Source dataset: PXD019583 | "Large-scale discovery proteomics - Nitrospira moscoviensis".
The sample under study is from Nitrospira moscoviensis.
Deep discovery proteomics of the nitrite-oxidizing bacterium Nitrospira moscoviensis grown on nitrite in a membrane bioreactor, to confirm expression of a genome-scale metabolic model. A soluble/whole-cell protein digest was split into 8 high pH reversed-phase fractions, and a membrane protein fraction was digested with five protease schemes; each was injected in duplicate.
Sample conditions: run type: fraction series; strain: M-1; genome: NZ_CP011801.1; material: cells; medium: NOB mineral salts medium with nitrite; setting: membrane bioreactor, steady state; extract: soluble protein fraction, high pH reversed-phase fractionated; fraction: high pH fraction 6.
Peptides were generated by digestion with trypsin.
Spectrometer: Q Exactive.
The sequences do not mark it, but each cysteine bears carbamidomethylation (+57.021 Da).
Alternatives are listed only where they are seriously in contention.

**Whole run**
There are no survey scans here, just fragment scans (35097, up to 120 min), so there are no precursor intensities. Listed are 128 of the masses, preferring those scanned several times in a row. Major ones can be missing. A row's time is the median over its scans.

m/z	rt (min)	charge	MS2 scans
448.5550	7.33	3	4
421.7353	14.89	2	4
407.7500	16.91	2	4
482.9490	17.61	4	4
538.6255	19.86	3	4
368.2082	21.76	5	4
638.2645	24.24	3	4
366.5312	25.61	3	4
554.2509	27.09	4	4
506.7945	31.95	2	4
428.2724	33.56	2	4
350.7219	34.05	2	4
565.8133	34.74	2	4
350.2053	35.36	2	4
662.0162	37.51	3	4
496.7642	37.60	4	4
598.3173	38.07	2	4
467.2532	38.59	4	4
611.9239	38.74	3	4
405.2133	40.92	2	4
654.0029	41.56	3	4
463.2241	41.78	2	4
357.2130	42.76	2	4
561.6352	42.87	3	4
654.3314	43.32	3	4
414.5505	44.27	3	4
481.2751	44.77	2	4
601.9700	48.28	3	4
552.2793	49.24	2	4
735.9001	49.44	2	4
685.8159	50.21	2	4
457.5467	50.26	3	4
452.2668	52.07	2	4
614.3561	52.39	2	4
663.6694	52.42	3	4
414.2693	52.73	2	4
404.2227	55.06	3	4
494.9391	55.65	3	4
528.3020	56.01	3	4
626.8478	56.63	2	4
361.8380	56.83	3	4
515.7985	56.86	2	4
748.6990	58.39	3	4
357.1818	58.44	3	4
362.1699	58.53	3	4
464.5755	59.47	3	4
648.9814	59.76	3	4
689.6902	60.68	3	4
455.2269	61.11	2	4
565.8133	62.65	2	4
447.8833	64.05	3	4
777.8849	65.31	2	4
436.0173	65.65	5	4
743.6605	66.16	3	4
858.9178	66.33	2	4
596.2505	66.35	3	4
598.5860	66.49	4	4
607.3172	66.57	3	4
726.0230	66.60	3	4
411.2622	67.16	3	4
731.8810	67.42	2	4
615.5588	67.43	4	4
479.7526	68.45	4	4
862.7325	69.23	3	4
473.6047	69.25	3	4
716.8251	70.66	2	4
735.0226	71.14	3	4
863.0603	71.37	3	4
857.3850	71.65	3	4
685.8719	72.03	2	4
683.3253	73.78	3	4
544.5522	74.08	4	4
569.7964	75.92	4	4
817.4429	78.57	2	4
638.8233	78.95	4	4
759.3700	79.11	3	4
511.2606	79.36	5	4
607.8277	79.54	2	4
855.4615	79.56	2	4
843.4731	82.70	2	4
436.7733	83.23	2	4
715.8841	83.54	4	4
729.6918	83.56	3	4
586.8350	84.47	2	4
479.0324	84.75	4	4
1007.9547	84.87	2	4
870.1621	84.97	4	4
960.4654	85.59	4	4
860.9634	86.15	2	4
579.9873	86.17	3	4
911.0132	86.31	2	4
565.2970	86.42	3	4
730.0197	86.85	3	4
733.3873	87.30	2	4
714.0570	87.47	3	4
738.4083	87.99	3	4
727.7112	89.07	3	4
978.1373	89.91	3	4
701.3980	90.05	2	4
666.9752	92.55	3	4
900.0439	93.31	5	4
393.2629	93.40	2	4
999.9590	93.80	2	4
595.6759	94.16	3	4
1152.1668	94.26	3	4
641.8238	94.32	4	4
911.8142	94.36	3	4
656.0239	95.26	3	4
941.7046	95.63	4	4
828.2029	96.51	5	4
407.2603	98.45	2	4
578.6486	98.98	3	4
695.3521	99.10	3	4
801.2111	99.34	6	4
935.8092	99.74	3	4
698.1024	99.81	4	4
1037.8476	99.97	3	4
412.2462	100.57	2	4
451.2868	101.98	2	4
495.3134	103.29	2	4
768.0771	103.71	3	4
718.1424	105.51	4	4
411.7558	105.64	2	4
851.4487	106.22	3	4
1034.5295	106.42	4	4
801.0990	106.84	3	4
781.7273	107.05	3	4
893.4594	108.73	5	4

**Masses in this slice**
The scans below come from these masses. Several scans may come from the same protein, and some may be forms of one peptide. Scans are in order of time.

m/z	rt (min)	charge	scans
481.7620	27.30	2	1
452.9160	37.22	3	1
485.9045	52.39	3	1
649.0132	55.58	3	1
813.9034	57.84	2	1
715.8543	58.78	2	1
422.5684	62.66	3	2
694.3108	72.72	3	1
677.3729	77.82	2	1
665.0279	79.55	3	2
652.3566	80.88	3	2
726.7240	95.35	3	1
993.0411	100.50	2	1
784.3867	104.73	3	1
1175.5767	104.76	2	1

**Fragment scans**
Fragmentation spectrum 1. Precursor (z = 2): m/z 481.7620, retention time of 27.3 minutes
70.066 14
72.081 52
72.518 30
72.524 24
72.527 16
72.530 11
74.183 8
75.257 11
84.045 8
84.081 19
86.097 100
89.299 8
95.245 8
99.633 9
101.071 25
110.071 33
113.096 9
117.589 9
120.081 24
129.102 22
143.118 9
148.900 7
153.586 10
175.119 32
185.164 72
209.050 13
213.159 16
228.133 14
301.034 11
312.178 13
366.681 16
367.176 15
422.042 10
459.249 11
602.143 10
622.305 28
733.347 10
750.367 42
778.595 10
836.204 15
ID: LVQYFHR
Probability: 0.99
Protein: Alpha,alpha-trehalose-phosphate synthase (UDP-forming) (NITMOv2_2494, A0A0K2GE99)
Peak assignments:
86.097 → Imm-L/I
185.164 → a2
72.081 → Imm-V
750.367 → y5
110.071 → Imm-H
175.119 → y1
622.305 → y4
101.071 → Imm-Q
120.081 → Imm-F
213.159 → b2
367.176 → y5-NH3++
228.133 → int. VQ
312.178 → y2
459.249 → y3
733.347 → y5-NH3
84.045 → Imm-Q-NH3

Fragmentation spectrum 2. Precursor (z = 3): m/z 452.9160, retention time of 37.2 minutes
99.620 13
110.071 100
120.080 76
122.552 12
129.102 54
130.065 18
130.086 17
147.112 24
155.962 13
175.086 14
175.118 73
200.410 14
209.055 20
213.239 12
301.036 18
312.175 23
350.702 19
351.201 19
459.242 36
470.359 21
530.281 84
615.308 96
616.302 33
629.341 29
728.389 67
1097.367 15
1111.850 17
ID: ITREDLVAFHR
Probability: 0.99
Protein: Putative Peptidase M16 (NITMOv2_4602, A0A0K2GJE6)
Peak assignments:
110.071 → Imm-H
615.308 → b5
530.281 → y4
120.080 → Imm-F
175.118 → y1
728.389 → b6
459.242 → y3
629.341 → y5
312.175 → y2

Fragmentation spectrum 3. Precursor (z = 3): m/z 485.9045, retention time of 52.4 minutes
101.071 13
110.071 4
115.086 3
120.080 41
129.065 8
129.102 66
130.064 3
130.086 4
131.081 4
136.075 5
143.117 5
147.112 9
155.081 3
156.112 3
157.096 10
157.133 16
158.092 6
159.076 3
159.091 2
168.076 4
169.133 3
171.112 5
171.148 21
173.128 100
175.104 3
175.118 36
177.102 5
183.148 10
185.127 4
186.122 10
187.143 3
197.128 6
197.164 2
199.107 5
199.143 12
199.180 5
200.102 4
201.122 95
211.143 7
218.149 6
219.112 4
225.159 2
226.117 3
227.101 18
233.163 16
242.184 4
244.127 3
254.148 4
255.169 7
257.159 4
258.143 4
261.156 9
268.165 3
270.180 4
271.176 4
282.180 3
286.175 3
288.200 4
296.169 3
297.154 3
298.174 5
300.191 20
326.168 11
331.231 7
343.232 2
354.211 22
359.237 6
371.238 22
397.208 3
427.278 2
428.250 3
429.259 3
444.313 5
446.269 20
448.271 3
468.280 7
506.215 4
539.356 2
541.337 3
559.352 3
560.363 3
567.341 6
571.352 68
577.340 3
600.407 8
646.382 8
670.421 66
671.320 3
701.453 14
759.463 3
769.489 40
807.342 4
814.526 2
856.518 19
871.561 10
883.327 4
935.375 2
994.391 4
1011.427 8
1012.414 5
ID: LFAIGFCDRDNK
Probability: 0.90
Protein: Alpha,alpha-trehalose-phosphate synthase (UDP-forming) (NITMOv2_2494, A0A0K2GE99)
Peak assignments:
129.102 → y1-H2O
120.080 → Imm-F
233.163 → a2
261.156 → b2
147.112 → y1
1011.427 → y8
506.215 → y8++
130.086 → y1-NH3
807.342 → y6
994.391 → y8-NH3
131.081 → y2++
244.127 → y2-NH3
Likely also present: KLPEVAGAQGKPLSISALR/4 at m/z 484.54, with y1 175.118, b2 242.184, y2 288.200, y3 359.237, y4 446.269, b4 468.280, y5 559.352, y6 646.382, y8 856.518

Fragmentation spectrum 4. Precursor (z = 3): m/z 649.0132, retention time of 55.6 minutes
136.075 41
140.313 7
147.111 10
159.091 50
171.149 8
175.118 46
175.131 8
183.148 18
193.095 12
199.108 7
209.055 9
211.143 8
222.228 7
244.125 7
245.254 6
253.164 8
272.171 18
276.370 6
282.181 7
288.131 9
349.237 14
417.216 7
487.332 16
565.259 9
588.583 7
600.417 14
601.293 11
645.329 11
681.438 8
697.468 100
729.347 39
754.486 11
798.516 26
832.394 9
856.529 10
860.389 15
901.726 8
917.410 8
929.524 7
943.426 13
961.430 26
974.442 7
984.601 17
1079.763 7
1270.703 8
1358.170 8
ID: LRDESQMTWTPLALKR
Probability: 0.99
Protein: Alpha,alpha-trehalose-phosphate synthase (UDP-forming) (NITMOv2_2494, A0A0K2GE99)
Peak assignments:
697.468 → y6
159.091 → Imm-W
175.118 → y1
729.347 → b6
961.430 → b8
798.516 → y7
183.148 → int. PL-CO
984.601 → y8
487.332 → y4
860.389 → b7
600.417 → y5
349.237 → y6++
943.426 → b8-H2O
601.293 → b5
565.259 → b9-H2O++
288.131 → int. TW
832.394 → a7
211.143 → int. PL
253.164 → b2-NH3
199.108 → int. TP
282.181 → int. PLA

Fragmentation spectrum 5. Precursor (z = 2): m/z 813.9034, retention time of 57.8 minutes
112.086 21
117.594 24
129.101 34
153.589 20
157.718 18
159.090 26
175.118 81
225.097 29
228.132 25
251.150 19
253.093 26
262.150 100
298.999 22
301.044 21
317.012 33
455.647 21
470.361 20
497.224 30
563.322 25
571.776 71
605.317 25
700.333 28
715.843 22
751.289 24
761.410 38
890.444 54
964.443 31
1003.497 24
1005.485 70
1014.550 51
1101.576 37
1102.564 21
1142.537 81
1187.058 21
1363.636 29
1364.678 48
ID: LNTGVHDEGVWLMR
Probability: 0.99
Protein: Putative Peptidase M16 (NITMOv2_4602, A0A0K2GJE6)
Peak assignments:
175.118 → y1
1142.537 → y9
571.776 → y9++
1005.485 → y8
890.444 → y7
761.410 → y6
700.333 → y12++
159.090 → Imm-W
605.317 → y4
228.132 → b2
112.086 → Imm-R-NH3

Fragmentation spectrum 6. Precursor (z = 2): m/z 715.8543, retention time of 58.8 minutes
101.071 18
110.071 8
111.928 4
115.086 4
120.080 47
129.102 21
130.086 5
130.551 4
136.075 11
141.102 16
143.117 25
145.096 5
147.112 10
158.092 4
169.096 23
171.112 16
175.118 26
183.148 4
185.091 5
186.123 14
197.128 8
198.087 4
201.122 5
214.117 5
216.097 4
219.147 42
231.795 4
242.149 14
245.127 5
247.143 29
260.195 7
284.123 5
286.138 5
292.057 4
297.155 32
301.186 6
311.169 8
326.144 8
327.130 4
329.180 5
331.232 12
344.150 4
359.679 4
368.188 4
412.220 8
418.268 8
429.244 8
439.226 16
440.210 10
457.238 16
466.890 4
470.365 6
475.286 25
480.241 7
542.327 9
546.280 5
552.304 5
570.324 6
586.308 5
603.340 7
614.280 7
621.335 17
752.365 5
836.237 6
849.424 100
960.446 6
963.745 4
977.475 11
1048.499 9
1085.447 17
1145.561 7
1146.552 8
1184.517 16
ID: GLDPAQPMPFTTR
Probability: 0.99
Protein: Shikimate kinase (NITMOv2_3438, A0A0K2GFU0)
Peak assignments:
849.424 → y7
120.080 → Imm-F
297.155 → int. PAQ
175.118 → y1
143.117 → a2
101.071 → Imm-Q
621.335 → y5
171.112 → b2
977.475 → y8
1048.499 → y9
480.241 → y8-H2O++
1145.561 → y10
960.446 → y8-NH3
284.123 → int. DPA
286.138 → b3
752.365 → y6
158.092 → y1-NH3

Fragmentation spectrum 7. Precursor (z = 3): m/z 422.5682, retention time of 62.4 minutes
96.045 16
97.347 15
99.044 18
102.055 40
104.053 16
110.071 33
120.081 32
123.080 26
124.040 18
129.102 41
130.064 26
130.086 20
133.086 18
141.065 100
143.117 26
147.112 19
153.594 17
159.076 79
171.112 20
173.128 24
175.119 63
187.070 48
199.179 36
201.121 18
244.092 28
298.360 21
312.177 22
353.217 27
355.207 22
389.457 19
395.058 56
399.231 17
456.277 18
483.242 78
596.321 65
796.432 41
ID: GEGLLSLLGNHR
Probability: 0.99
Protein: Alpha,alpha-trehalose-phosphate synthase (UDP-forming) (NITMOv2_2494, A0A0K2GE99)
Peak assignments:
159.076 → a2
483.242 → y4
596.321 → y5
175.119 → y1
187.070 → b2
796.432 → y7
102.055 → Imm-E
110.071 → Imm-H
244.092 → b3
143.117 → int. GL-CO
173.128 → int. LS-CO
355.207 → y6++
312.177 → y2
171.112 → int. GL
201.121 → int. LS

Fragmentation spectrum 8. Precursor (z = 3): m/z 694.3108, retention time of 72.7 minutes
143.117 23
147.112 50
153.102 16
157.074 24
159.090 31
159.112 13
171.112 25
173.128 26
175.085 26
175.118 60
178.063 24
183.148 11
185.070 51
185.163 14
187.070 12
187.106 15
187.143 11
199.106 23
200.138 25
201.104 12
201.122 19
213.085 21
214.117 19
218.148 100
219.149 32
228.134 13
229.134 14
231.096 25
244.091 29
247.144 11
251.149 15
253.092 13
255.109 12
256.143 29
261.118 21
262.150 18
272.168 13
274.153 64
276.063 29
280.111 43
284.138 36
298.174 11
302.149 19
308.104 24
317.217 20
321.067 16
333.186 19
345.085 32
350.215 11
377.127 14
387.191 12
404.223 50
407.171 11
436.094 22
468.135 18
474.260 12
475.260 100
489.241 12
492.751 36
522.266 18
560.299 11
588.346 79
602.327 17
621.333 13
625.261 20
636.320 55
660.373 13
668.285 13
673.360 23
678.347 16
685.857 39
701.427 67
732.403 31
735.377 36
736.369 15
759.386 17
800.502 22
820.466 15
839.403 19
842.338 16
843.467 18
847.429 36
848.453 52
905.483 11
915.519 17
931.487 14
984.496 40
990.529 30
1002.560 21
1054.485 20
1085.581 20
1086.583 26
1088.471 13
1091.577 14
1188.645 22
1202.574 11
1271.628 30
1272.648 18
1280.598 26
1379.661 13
ID: GADCCFVSSLHDGMNLVAK
Probability: 0.99
Protein: Alpha,alpha-trehalose-phosphate synthase (UDP-forming) (NITMOv2_2494, A0A0K2GE99)
Peak assignments:
218.148 → y2
636.320 → y12++
147.112 → y1
984.496 → y9
685.857 → y13++
492.751 → y9++
847.429 → y8
732.403 → y7
1271.628 → y12
244.091 → b3
200.138 → y2-H2O
436.094 → int. DCC
317.217 → y3
201.122 → y2-NH3
839.403 → y15++
468.135 → int. CCF
759.386 → y14++
159.112 → y3++
407.171 → int. CFV
Likely also present: TVPTFGLALAGADR/2 at m/z 694.88, with y1 175.118, b3 298.174, y5 489.241, y7 673.360, y9 843.467, y10 990.529, y11 1091.577

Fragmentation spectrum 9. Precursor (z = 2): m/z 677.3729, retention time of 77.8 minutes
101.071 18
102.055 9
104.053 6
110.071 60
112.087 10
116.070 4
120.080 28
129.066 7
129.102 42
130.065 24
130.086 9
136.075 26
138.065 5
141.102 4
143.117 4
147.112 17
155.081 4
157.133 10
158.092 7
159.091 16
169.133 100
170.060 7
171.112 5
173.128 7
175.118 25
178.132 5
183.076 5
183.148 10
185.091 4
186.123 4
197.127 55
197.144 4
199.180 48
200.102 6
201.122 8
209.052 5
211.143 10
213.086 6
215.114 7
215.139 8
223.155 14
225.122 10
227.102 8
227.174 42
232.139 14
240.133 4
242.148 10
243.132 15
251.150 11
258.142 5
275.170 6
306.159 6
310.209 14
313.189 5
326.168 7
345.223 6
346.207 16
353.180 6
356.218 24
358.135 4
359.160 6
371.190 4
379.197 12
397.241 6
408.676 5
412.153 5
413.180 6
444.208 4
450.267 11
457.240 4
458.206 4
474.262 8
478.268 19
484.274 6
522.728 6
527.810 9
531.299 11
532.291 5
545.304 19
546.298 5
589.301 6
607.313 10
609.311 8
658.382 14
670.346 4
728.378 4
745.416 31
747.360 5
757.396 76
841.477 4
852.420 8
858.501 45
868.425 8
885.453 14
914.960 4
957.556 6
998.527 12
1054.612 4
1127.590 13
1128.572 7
ID: LLELQPEWIGR
Probability: 0.90
Protein: Alpha,alpha-trehalose-phosphate synthase (UDP-forming) (NITMOv2_2494, A0A0K2GE99)
Peak assignments:
757.396 → y6
199.180 → a2
227.174 → b2
175.118 → y1
356.218 → b3
101.071 → Imm-Q
159.091 → Imm-W
232.139 → y2
885.453 → y7
1127.590 → y9
379.197 → y6++
998.527 → y8
531.299 → y4
112.087 → Imm-R-NH3
102.055 → Imm-E
868.425 → y7-NH3
158.092 → y1-NH3
215.114 → y2-NH3
345.223 → y3
413.180 → int. PEW
353.180 → int. ELQ-H2O
484.274 → int. LELQ
371.190 → int. ELQ

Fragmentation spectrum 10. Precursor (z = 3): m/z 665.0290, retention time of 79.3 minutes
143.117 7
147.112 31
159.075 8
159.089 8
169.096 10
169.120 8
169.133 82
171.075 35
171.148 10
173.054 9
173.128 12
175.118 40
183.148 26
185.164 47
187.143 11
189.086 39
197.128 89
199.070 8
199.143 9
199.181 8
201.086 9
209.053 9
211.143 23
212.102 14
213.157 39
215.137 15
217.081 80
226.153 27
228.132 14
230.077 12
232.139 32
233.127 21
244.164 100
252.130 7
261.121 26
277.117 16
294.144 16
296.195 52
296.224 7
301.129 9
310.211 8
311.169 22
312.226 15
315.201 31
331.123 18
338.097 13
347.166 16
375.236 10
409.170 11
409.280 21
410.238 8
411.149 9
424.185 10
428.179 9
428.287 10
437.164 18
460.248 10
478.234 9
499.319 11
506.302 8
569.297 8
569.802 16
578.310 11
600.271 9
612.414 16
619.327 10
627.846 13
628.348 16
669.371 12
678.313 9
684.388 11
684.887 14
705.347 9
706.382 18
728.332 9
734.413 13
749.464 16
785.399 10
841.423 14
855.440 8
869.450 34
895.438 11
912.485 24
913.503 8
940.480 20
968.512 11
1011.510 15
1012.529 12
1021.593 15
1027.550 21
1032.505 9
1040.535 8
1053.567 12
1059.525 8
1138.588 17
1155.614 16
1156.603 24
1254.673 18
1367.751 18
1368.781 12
ID: TDNPVVLVQDYHLALAPK
Probability: 0.99
Protein: Alpha,alpha-trehalose-phosphate synthase (UDP-forming) (NITMOv2_2494, A0A0K2GE99)
Peak assignments:
244.164 → y2
217.081 → b2
296.195 → int. PVV
189.086 → a2
147.112 → y1
315.201 → y3
226.153 → y2-H2O
311.169 → int. NPV
1027.550 → y9
409.280 → int. PVVL
1254.673 → y11
331.123 → b3
1367.751 → y12
1138.588 → y10-NH3
749.464 → y7
628.348 → y11++ M+1
612.414 → y6
569.802 → y10-NH3++
1155.614 → y10
312.226 → int. VVL
684.887 → y12++ M+1
627.846 → y11++
684.388 → y12++
499.319 → y5
578.310 → y10++
375.236 → y7++
619.327 → y11-NH3++
428.287 → y4
411.149 → b4-NH3
428.179 → b4
410.238 → int. NPVV
199.070 → b2-H2O
569.297 → y10-H2O++

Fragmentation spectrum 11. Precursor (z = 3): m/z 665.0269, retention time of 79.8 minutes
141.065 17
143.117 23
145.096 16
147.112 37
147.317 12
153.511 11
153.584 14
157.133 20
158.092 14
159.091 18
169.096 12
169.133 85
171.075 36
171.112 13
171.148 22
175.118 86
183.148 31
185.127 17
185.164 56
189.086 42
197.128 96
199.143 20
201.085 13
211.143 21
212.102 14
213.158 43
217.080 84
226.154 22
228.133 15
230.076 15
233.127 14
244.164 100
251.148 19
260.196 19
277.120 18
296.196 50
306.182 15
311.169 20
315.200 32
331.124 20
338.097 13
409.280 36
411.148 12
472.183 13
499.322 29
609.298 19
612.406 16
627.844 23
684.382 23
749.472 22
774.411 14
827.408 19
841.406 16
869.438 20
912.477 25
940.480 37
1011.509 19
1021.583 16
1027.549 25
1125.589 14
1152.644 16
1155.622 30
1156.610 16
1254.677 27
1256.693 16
Same precursor as scan 10 and at about the same time. Shared peaks include scan 10's y5, y6, y7, y9, y10, y11, y11++ and y12++.
ID: TDNPVVLVQDYHLALAPK
Probability: 0.99
Protein: Alpha,alpha-trehalose-phosphate synthase (UDP-forming) (NITMOv2_2494, A0A0K2GE99)
Peak assignments:
244.164 → y2
217.080 → b2
296.196 → int. PVV
189.086 → a2
147.112 → y1
409.280 → int. PVVL
315.200 → y3
1155.622 → y10
499.322 → y5
1254.677 → y11
1027.549 → y9
684.382 → y12++
627.844 → y11++
226.154 → y2-H2O
749.472 → y7
331.124 → b3
311.169 → int. NPV
612.406 → y6
411.148 → b4-NH3

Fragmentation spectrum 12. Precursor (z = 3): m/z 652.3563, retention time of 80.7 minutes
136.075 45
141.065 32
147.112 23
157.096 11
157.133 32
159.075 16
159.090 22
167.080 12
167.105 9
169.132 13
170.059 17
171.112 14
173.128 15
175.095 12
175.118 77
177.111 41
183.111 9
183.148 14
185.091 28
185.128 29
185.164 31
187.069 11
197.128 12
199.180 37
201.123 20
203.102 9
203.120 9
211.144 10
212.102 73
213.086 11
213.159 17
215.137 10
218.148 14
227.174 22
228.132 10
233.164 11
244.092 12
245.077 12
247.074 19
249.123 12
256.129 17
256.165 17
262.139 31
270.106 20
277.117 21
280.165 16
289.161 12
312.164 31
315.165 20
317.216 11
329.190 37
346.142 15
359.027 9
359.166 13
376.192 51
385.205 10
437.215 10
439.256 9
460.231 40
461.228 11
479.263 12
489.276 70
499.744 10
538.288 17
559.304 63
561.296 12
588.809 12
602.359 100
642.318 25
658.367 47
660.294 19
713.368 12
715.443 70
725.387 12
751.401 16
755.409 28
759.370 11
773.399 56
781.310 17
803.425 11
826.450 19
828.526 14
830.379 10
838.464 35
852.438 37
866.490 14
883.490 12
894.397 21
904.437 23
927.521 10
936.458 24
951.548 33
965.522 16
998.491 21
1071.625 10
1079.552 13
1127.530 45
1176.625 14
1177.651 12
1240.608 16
ID: ILHDYLAGDEIIILSNR
Probability: 0.99
Protein: Alpha,alpha-trehalose-phosphate synthase (UDP-forming) (NITMOv2_2494, A0A0K2GE99)
Peak assignments:
602.359 → y5
175.118 → y1
489.276 → y4
715.443 → y6
376.192 → y3
136.075 → Imm-Y
1127.530 → b10
199.180 → a2
755.409 → b6
642.318 → b5
227.174 → b2
998.491 → b9
315.165 → int. LSN
826.450 → b7
1240.608 → b11
828.526 → y7
359.166 → y3-NH3
479.263 → b4
244.092 → int. AGD
289.161 → y2
499.744 → b9++
Likely also present: IAAEKPDLIVMDVVMPGR/3 at m/z 652.02, with b2 185.128, b3 256.165, y3 329.190, b4 385.205, y4 460.231, y6 658.367, y7 773.399, b8 838.464, y8 904.437, b9 951.548

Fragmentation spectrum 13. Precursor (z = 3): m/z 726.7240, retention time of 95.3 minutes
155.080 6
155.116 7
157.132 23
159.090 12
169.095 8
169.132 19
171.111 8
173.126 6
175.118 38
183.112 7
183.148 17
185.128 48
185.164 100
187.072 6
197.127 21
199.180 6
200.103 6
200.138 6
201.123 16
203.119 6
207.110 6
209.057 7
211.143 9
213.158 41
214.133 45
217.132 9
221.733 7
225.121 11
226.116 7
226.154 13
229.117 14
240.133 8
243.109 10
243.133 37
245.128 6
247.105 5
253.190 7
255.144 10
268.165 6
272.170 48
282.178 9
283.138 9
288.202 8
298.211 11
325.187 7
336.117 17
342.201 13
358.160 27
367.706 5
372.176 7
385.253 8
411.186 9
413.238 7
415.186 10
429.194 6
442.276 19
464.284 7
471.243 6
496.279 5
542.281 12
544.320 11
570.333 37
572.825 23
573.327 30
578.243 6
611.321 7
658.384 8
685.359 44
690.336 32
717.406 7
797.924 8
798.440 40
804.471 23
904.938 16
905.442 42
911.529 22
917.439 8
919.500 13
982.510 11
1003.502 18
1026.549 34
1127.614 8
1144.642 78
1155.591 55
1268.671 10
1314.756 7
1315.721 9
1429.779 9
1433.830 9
ID: LVELEYDGLPKDFLQQLR isolated at M+2
Probability: 0.99
Protein: Putative Peptidase M16 (NITMOv2_4602, A0A0K2GJE6)
Peak assignments:
185.164 → a2
1144.642 → y9
213.158 → b2
175.118 → y1
573.327 → y9++ M+1
572.825 → y9++
804.471 → y6
336.117 → int. YDG
919.500 → y7
342.201 → b3
544.320 → y4
982.510 → y16++
1429.779 → y12
288.202 → y2
1127.614 → y9-NH3
1314.756 → y11
372.176 → int. ELE
471.243 → int. VELE
268.165 → int. GLP

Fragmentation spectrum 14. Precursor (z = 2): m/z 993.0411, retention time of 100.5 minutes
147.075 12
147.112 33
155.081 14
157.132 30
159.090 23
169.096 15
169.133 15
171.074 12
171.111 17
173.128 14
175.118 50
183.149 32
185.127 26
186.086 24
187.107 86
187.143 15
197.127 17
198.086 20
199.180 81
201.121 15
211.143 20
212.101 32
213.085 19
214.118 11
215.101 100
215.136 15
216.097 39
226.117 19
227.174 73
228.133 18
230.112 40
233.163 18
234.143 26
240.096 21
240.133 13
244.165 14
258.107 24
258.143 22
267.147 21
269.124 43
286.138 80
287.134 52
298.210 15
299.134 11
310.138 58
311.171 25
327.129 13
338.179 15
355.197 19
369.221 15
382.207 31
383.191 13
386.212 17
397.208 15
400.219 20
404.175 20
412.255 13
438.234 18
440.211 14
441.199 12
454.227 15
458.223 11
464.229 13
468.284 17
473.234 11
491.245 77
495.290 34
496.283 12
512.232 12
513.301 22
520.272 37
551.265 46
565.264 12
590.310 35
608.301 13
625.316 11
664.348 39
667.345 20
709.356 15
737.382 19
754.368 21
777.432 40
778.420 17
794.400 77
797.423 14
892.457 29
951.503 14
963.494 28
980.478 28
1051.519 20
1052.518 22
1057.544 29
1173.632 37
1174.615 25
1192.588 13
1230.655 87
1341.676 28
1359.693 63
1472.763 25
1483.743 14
ID: LIANTIEGPLADLLSTESK
Probability: 0.99
Protein: Alpha,alpha-trehalose-phosphate synthase (UDP-forming) (NITMOv2_2494, A0A0K2GE99)
Peak assignments:
1230.655 → y12
199.180 → a2
227.174 → b2
1359.693 → y13
287.134 → int. ANT
551.265 → y5
269.124 → int. ANT-H2O
777.432 → y7
664.348 → y6
1173.632 → y11
495.290 → b5-H2O
147.112 → y1
892.457 → y8
963.494 → y9
1341.676 → y13-H2O
234.143 → y2
513.301 → b5
400.219 → int. IANT
298.210 → b3
397.208 → int. IEGP
412.255 → b4
464.229 → y4
458.223 → int. NTIE

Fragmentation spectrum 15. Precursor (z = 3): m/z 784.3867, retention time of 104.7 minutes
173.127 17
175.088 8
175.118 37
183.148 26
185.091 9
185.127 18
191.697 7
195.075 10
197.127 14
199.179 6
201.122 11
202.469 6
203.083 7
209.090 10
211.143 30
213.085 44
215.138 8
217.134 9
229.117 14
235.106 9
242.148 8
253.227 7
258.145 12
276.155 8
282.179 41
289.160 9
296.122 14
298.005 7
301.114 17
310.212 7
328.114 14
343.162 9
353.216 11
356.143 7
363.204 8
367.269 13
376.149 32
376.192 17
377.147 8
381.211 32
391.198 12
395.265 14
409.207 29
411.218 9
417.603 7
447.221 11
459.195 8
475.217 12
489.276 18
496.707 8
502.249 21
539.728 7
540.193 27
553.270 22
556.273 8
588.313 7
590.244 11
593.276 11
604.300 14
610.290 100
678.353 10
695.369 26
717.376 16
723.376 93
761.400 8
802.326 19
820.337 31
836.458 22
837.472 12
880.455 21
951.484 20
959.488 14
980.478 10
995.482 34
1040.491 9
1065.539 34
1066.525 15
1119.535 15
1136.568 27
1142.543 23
ID: ETDPDYVPLAIANDILGGSSFR isolated at M+1
Probability: 0.90
Protein: Putative Peptidase M16 (NITMOv2_4602, A0A0K2GJE6)
Peak assignments:
610.290 → y6
723.376 → y7
213.085 → b2-H2O
282.179 → int. PLA
175.118 → y1
1065.539 → y10
376.149 → int. PDY
820.337 → b7
1136.568 → y11
540.193 → b5-H2O
553.270 → y5
836.458 → y8
951.484 → y9
802.326 → b7-H2O
301.114 → int. AND
1119.535 → y11-NH3
395.265 → int. PLAI
328.114 → b3-H2O
475.217 → int. PDYV
343.162 → int. NDI
310.212 → int. VPL

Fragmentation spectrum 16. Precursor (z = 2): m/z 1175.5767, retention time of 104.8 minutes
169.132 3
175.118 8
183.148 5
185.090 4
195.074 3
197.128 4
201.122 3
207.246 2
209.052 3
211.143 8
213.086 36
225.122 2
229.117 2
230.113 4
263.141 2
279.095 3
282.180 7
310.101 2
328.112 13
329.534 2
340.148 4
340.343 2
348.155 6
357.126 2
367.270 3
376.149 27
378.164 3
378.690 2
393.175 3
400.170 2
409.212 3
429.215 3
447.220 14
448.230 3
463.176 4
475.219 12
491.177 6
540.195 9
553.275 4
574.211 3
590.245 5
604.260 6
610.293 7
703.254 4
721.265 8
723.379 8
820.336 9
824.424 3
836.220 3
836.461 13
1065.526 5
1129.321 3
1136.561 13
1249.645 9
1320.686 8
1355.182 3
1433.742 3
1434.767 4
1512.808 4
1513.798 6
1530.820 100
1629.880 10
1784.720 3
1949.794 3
ID: ETDPDYVPLAIANDILGGSSFR
Probability: 0.99
Protein: Putative Peptidase M16 (NITMOv2_4602, A0A0K2GJE6)
Peak assignments:
1530.820 → y15
213.086 → b2-H2O
376.149 → int. PDY
1136.561 → y11
328.112 → b3-H2O
836.461 → y8
475.219 → int. PDYV
1629.880 → y16
540.195 → b5-H2O
1249.645 → y12
820.336 → b7
211.143 → int. PL
723.379 → y7
175.118 → y1
721.265 → b6
1320.686 → y13
282.180 → int. PLA
610.293 → y6
491.177 → int. DPDY
1513.798 → y15-NH3
183.148 → int. PL-CO
1065.526 → y10
703.254 → b6-H2O
553.275 → y5
1512.808 → y15-H2O
197.128 → int. VP
169.132 → int. VP-CO
378.164 → int. DYV
279.095 → int. DY
409.212 → y3
201.122 → int. DI-CO
229.117 → int. DI

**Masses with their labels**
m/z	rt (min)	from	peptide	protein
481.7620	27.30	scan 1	LVQYFHR	Alpha,alpha-trehalose-phosphate synthase (UDP-forming) (A0A0K2GE99)
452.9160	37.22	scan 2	ITREDLVAFHR	Putative Peptidase M16 (A0A0K2GJE6)
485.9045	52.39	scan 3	LFAIGFCDRDNK	Alpha,alpha-trehalose-phosphate synthase (UDP-forming) (A0A0K2GE99)
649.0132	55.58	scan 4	LRDESQMTWTPLALKR	Alpha,alpha-trehalose-phosphate synthase (UDP-forming) (A0A0K2GE99)
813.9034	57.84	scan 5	LNTGVHDEGVWLMR	Putative Peptidase M16 (A0A0K2GJE6)
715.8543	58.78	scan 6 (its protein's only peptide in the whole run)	GLDPAQPMPFTTR	Shikimate kinase (A0A0K2GFU0) (rests on one peptide)
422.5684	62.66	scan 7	GEGLLSLLGNHR	Alpha,alpha-trehalose-phosphate synthase (UDP-forming) (A0A0K2GE99)
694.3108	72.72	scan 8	GADCCFVSSLHDGMNLVAK	Alpha,alpha-trehalose-phosphate synthase (UDP-forming) (A0A0K2GE99)
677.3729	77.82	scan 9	LLELQPEWIGR	Alpha,alpha-trehalose-phosphate synthase (UDP-forming) (A0A0K2GE99)
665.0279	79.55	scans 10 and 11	TDNPVVLVQDYHLALAPK	Alpha,alpha-trehalose-phosphate synthase (UDP-forming) (A0A0K2GE99)
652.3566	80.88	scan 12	ILHDYLAGDEIIILSNR	Alpha,alpha-trehalose-phosphate synthase (UDP-forming) (A0A0K2GE99)
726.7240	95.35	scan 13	LVELEYDGLPKDFLQQLR isolated at M+2	Putative Peptidase M16 (A0A0K2GJE6)
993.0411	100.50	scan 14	LIANTIEGPLADLLSTESK	Alpha,alpha-trehalose-phosphate synthase (UDP-forming) (A0A0K2GE99)
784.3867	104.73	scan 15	ETDPDYVPLAIANDILGGSSFR isolated at M+1	Putative Peptidase M16 (A0A0K2GJE6)
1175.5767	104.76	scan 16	ETDPDYVPLAIANDILGGSSFR	Putative Peptidase M16 (A0A0K2GJE6)

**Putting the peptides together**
- Scans 1, 3, 4, 7, 8, 9, 10, 11, 12 and 14: 9 peptides of Alpha,alpha-trehalose-phosphate synthase (UDP-forming) (NITMOv2_2494, A0A0K2GE99). These scans cover residues 44-62, 65-71, 78-89, 197-208, 233-265, 391-408, 553-563 and 624-642 of its 749 residues.
- Scans 2, 5, 13, 15 and 16: 4 peptides of Putative Peptidase M16 (NITMOv2_4602, A0A0K2GJE6). These scans cover residues 223-233, 309-330, 351-364 and 421-438 of its 492 residues.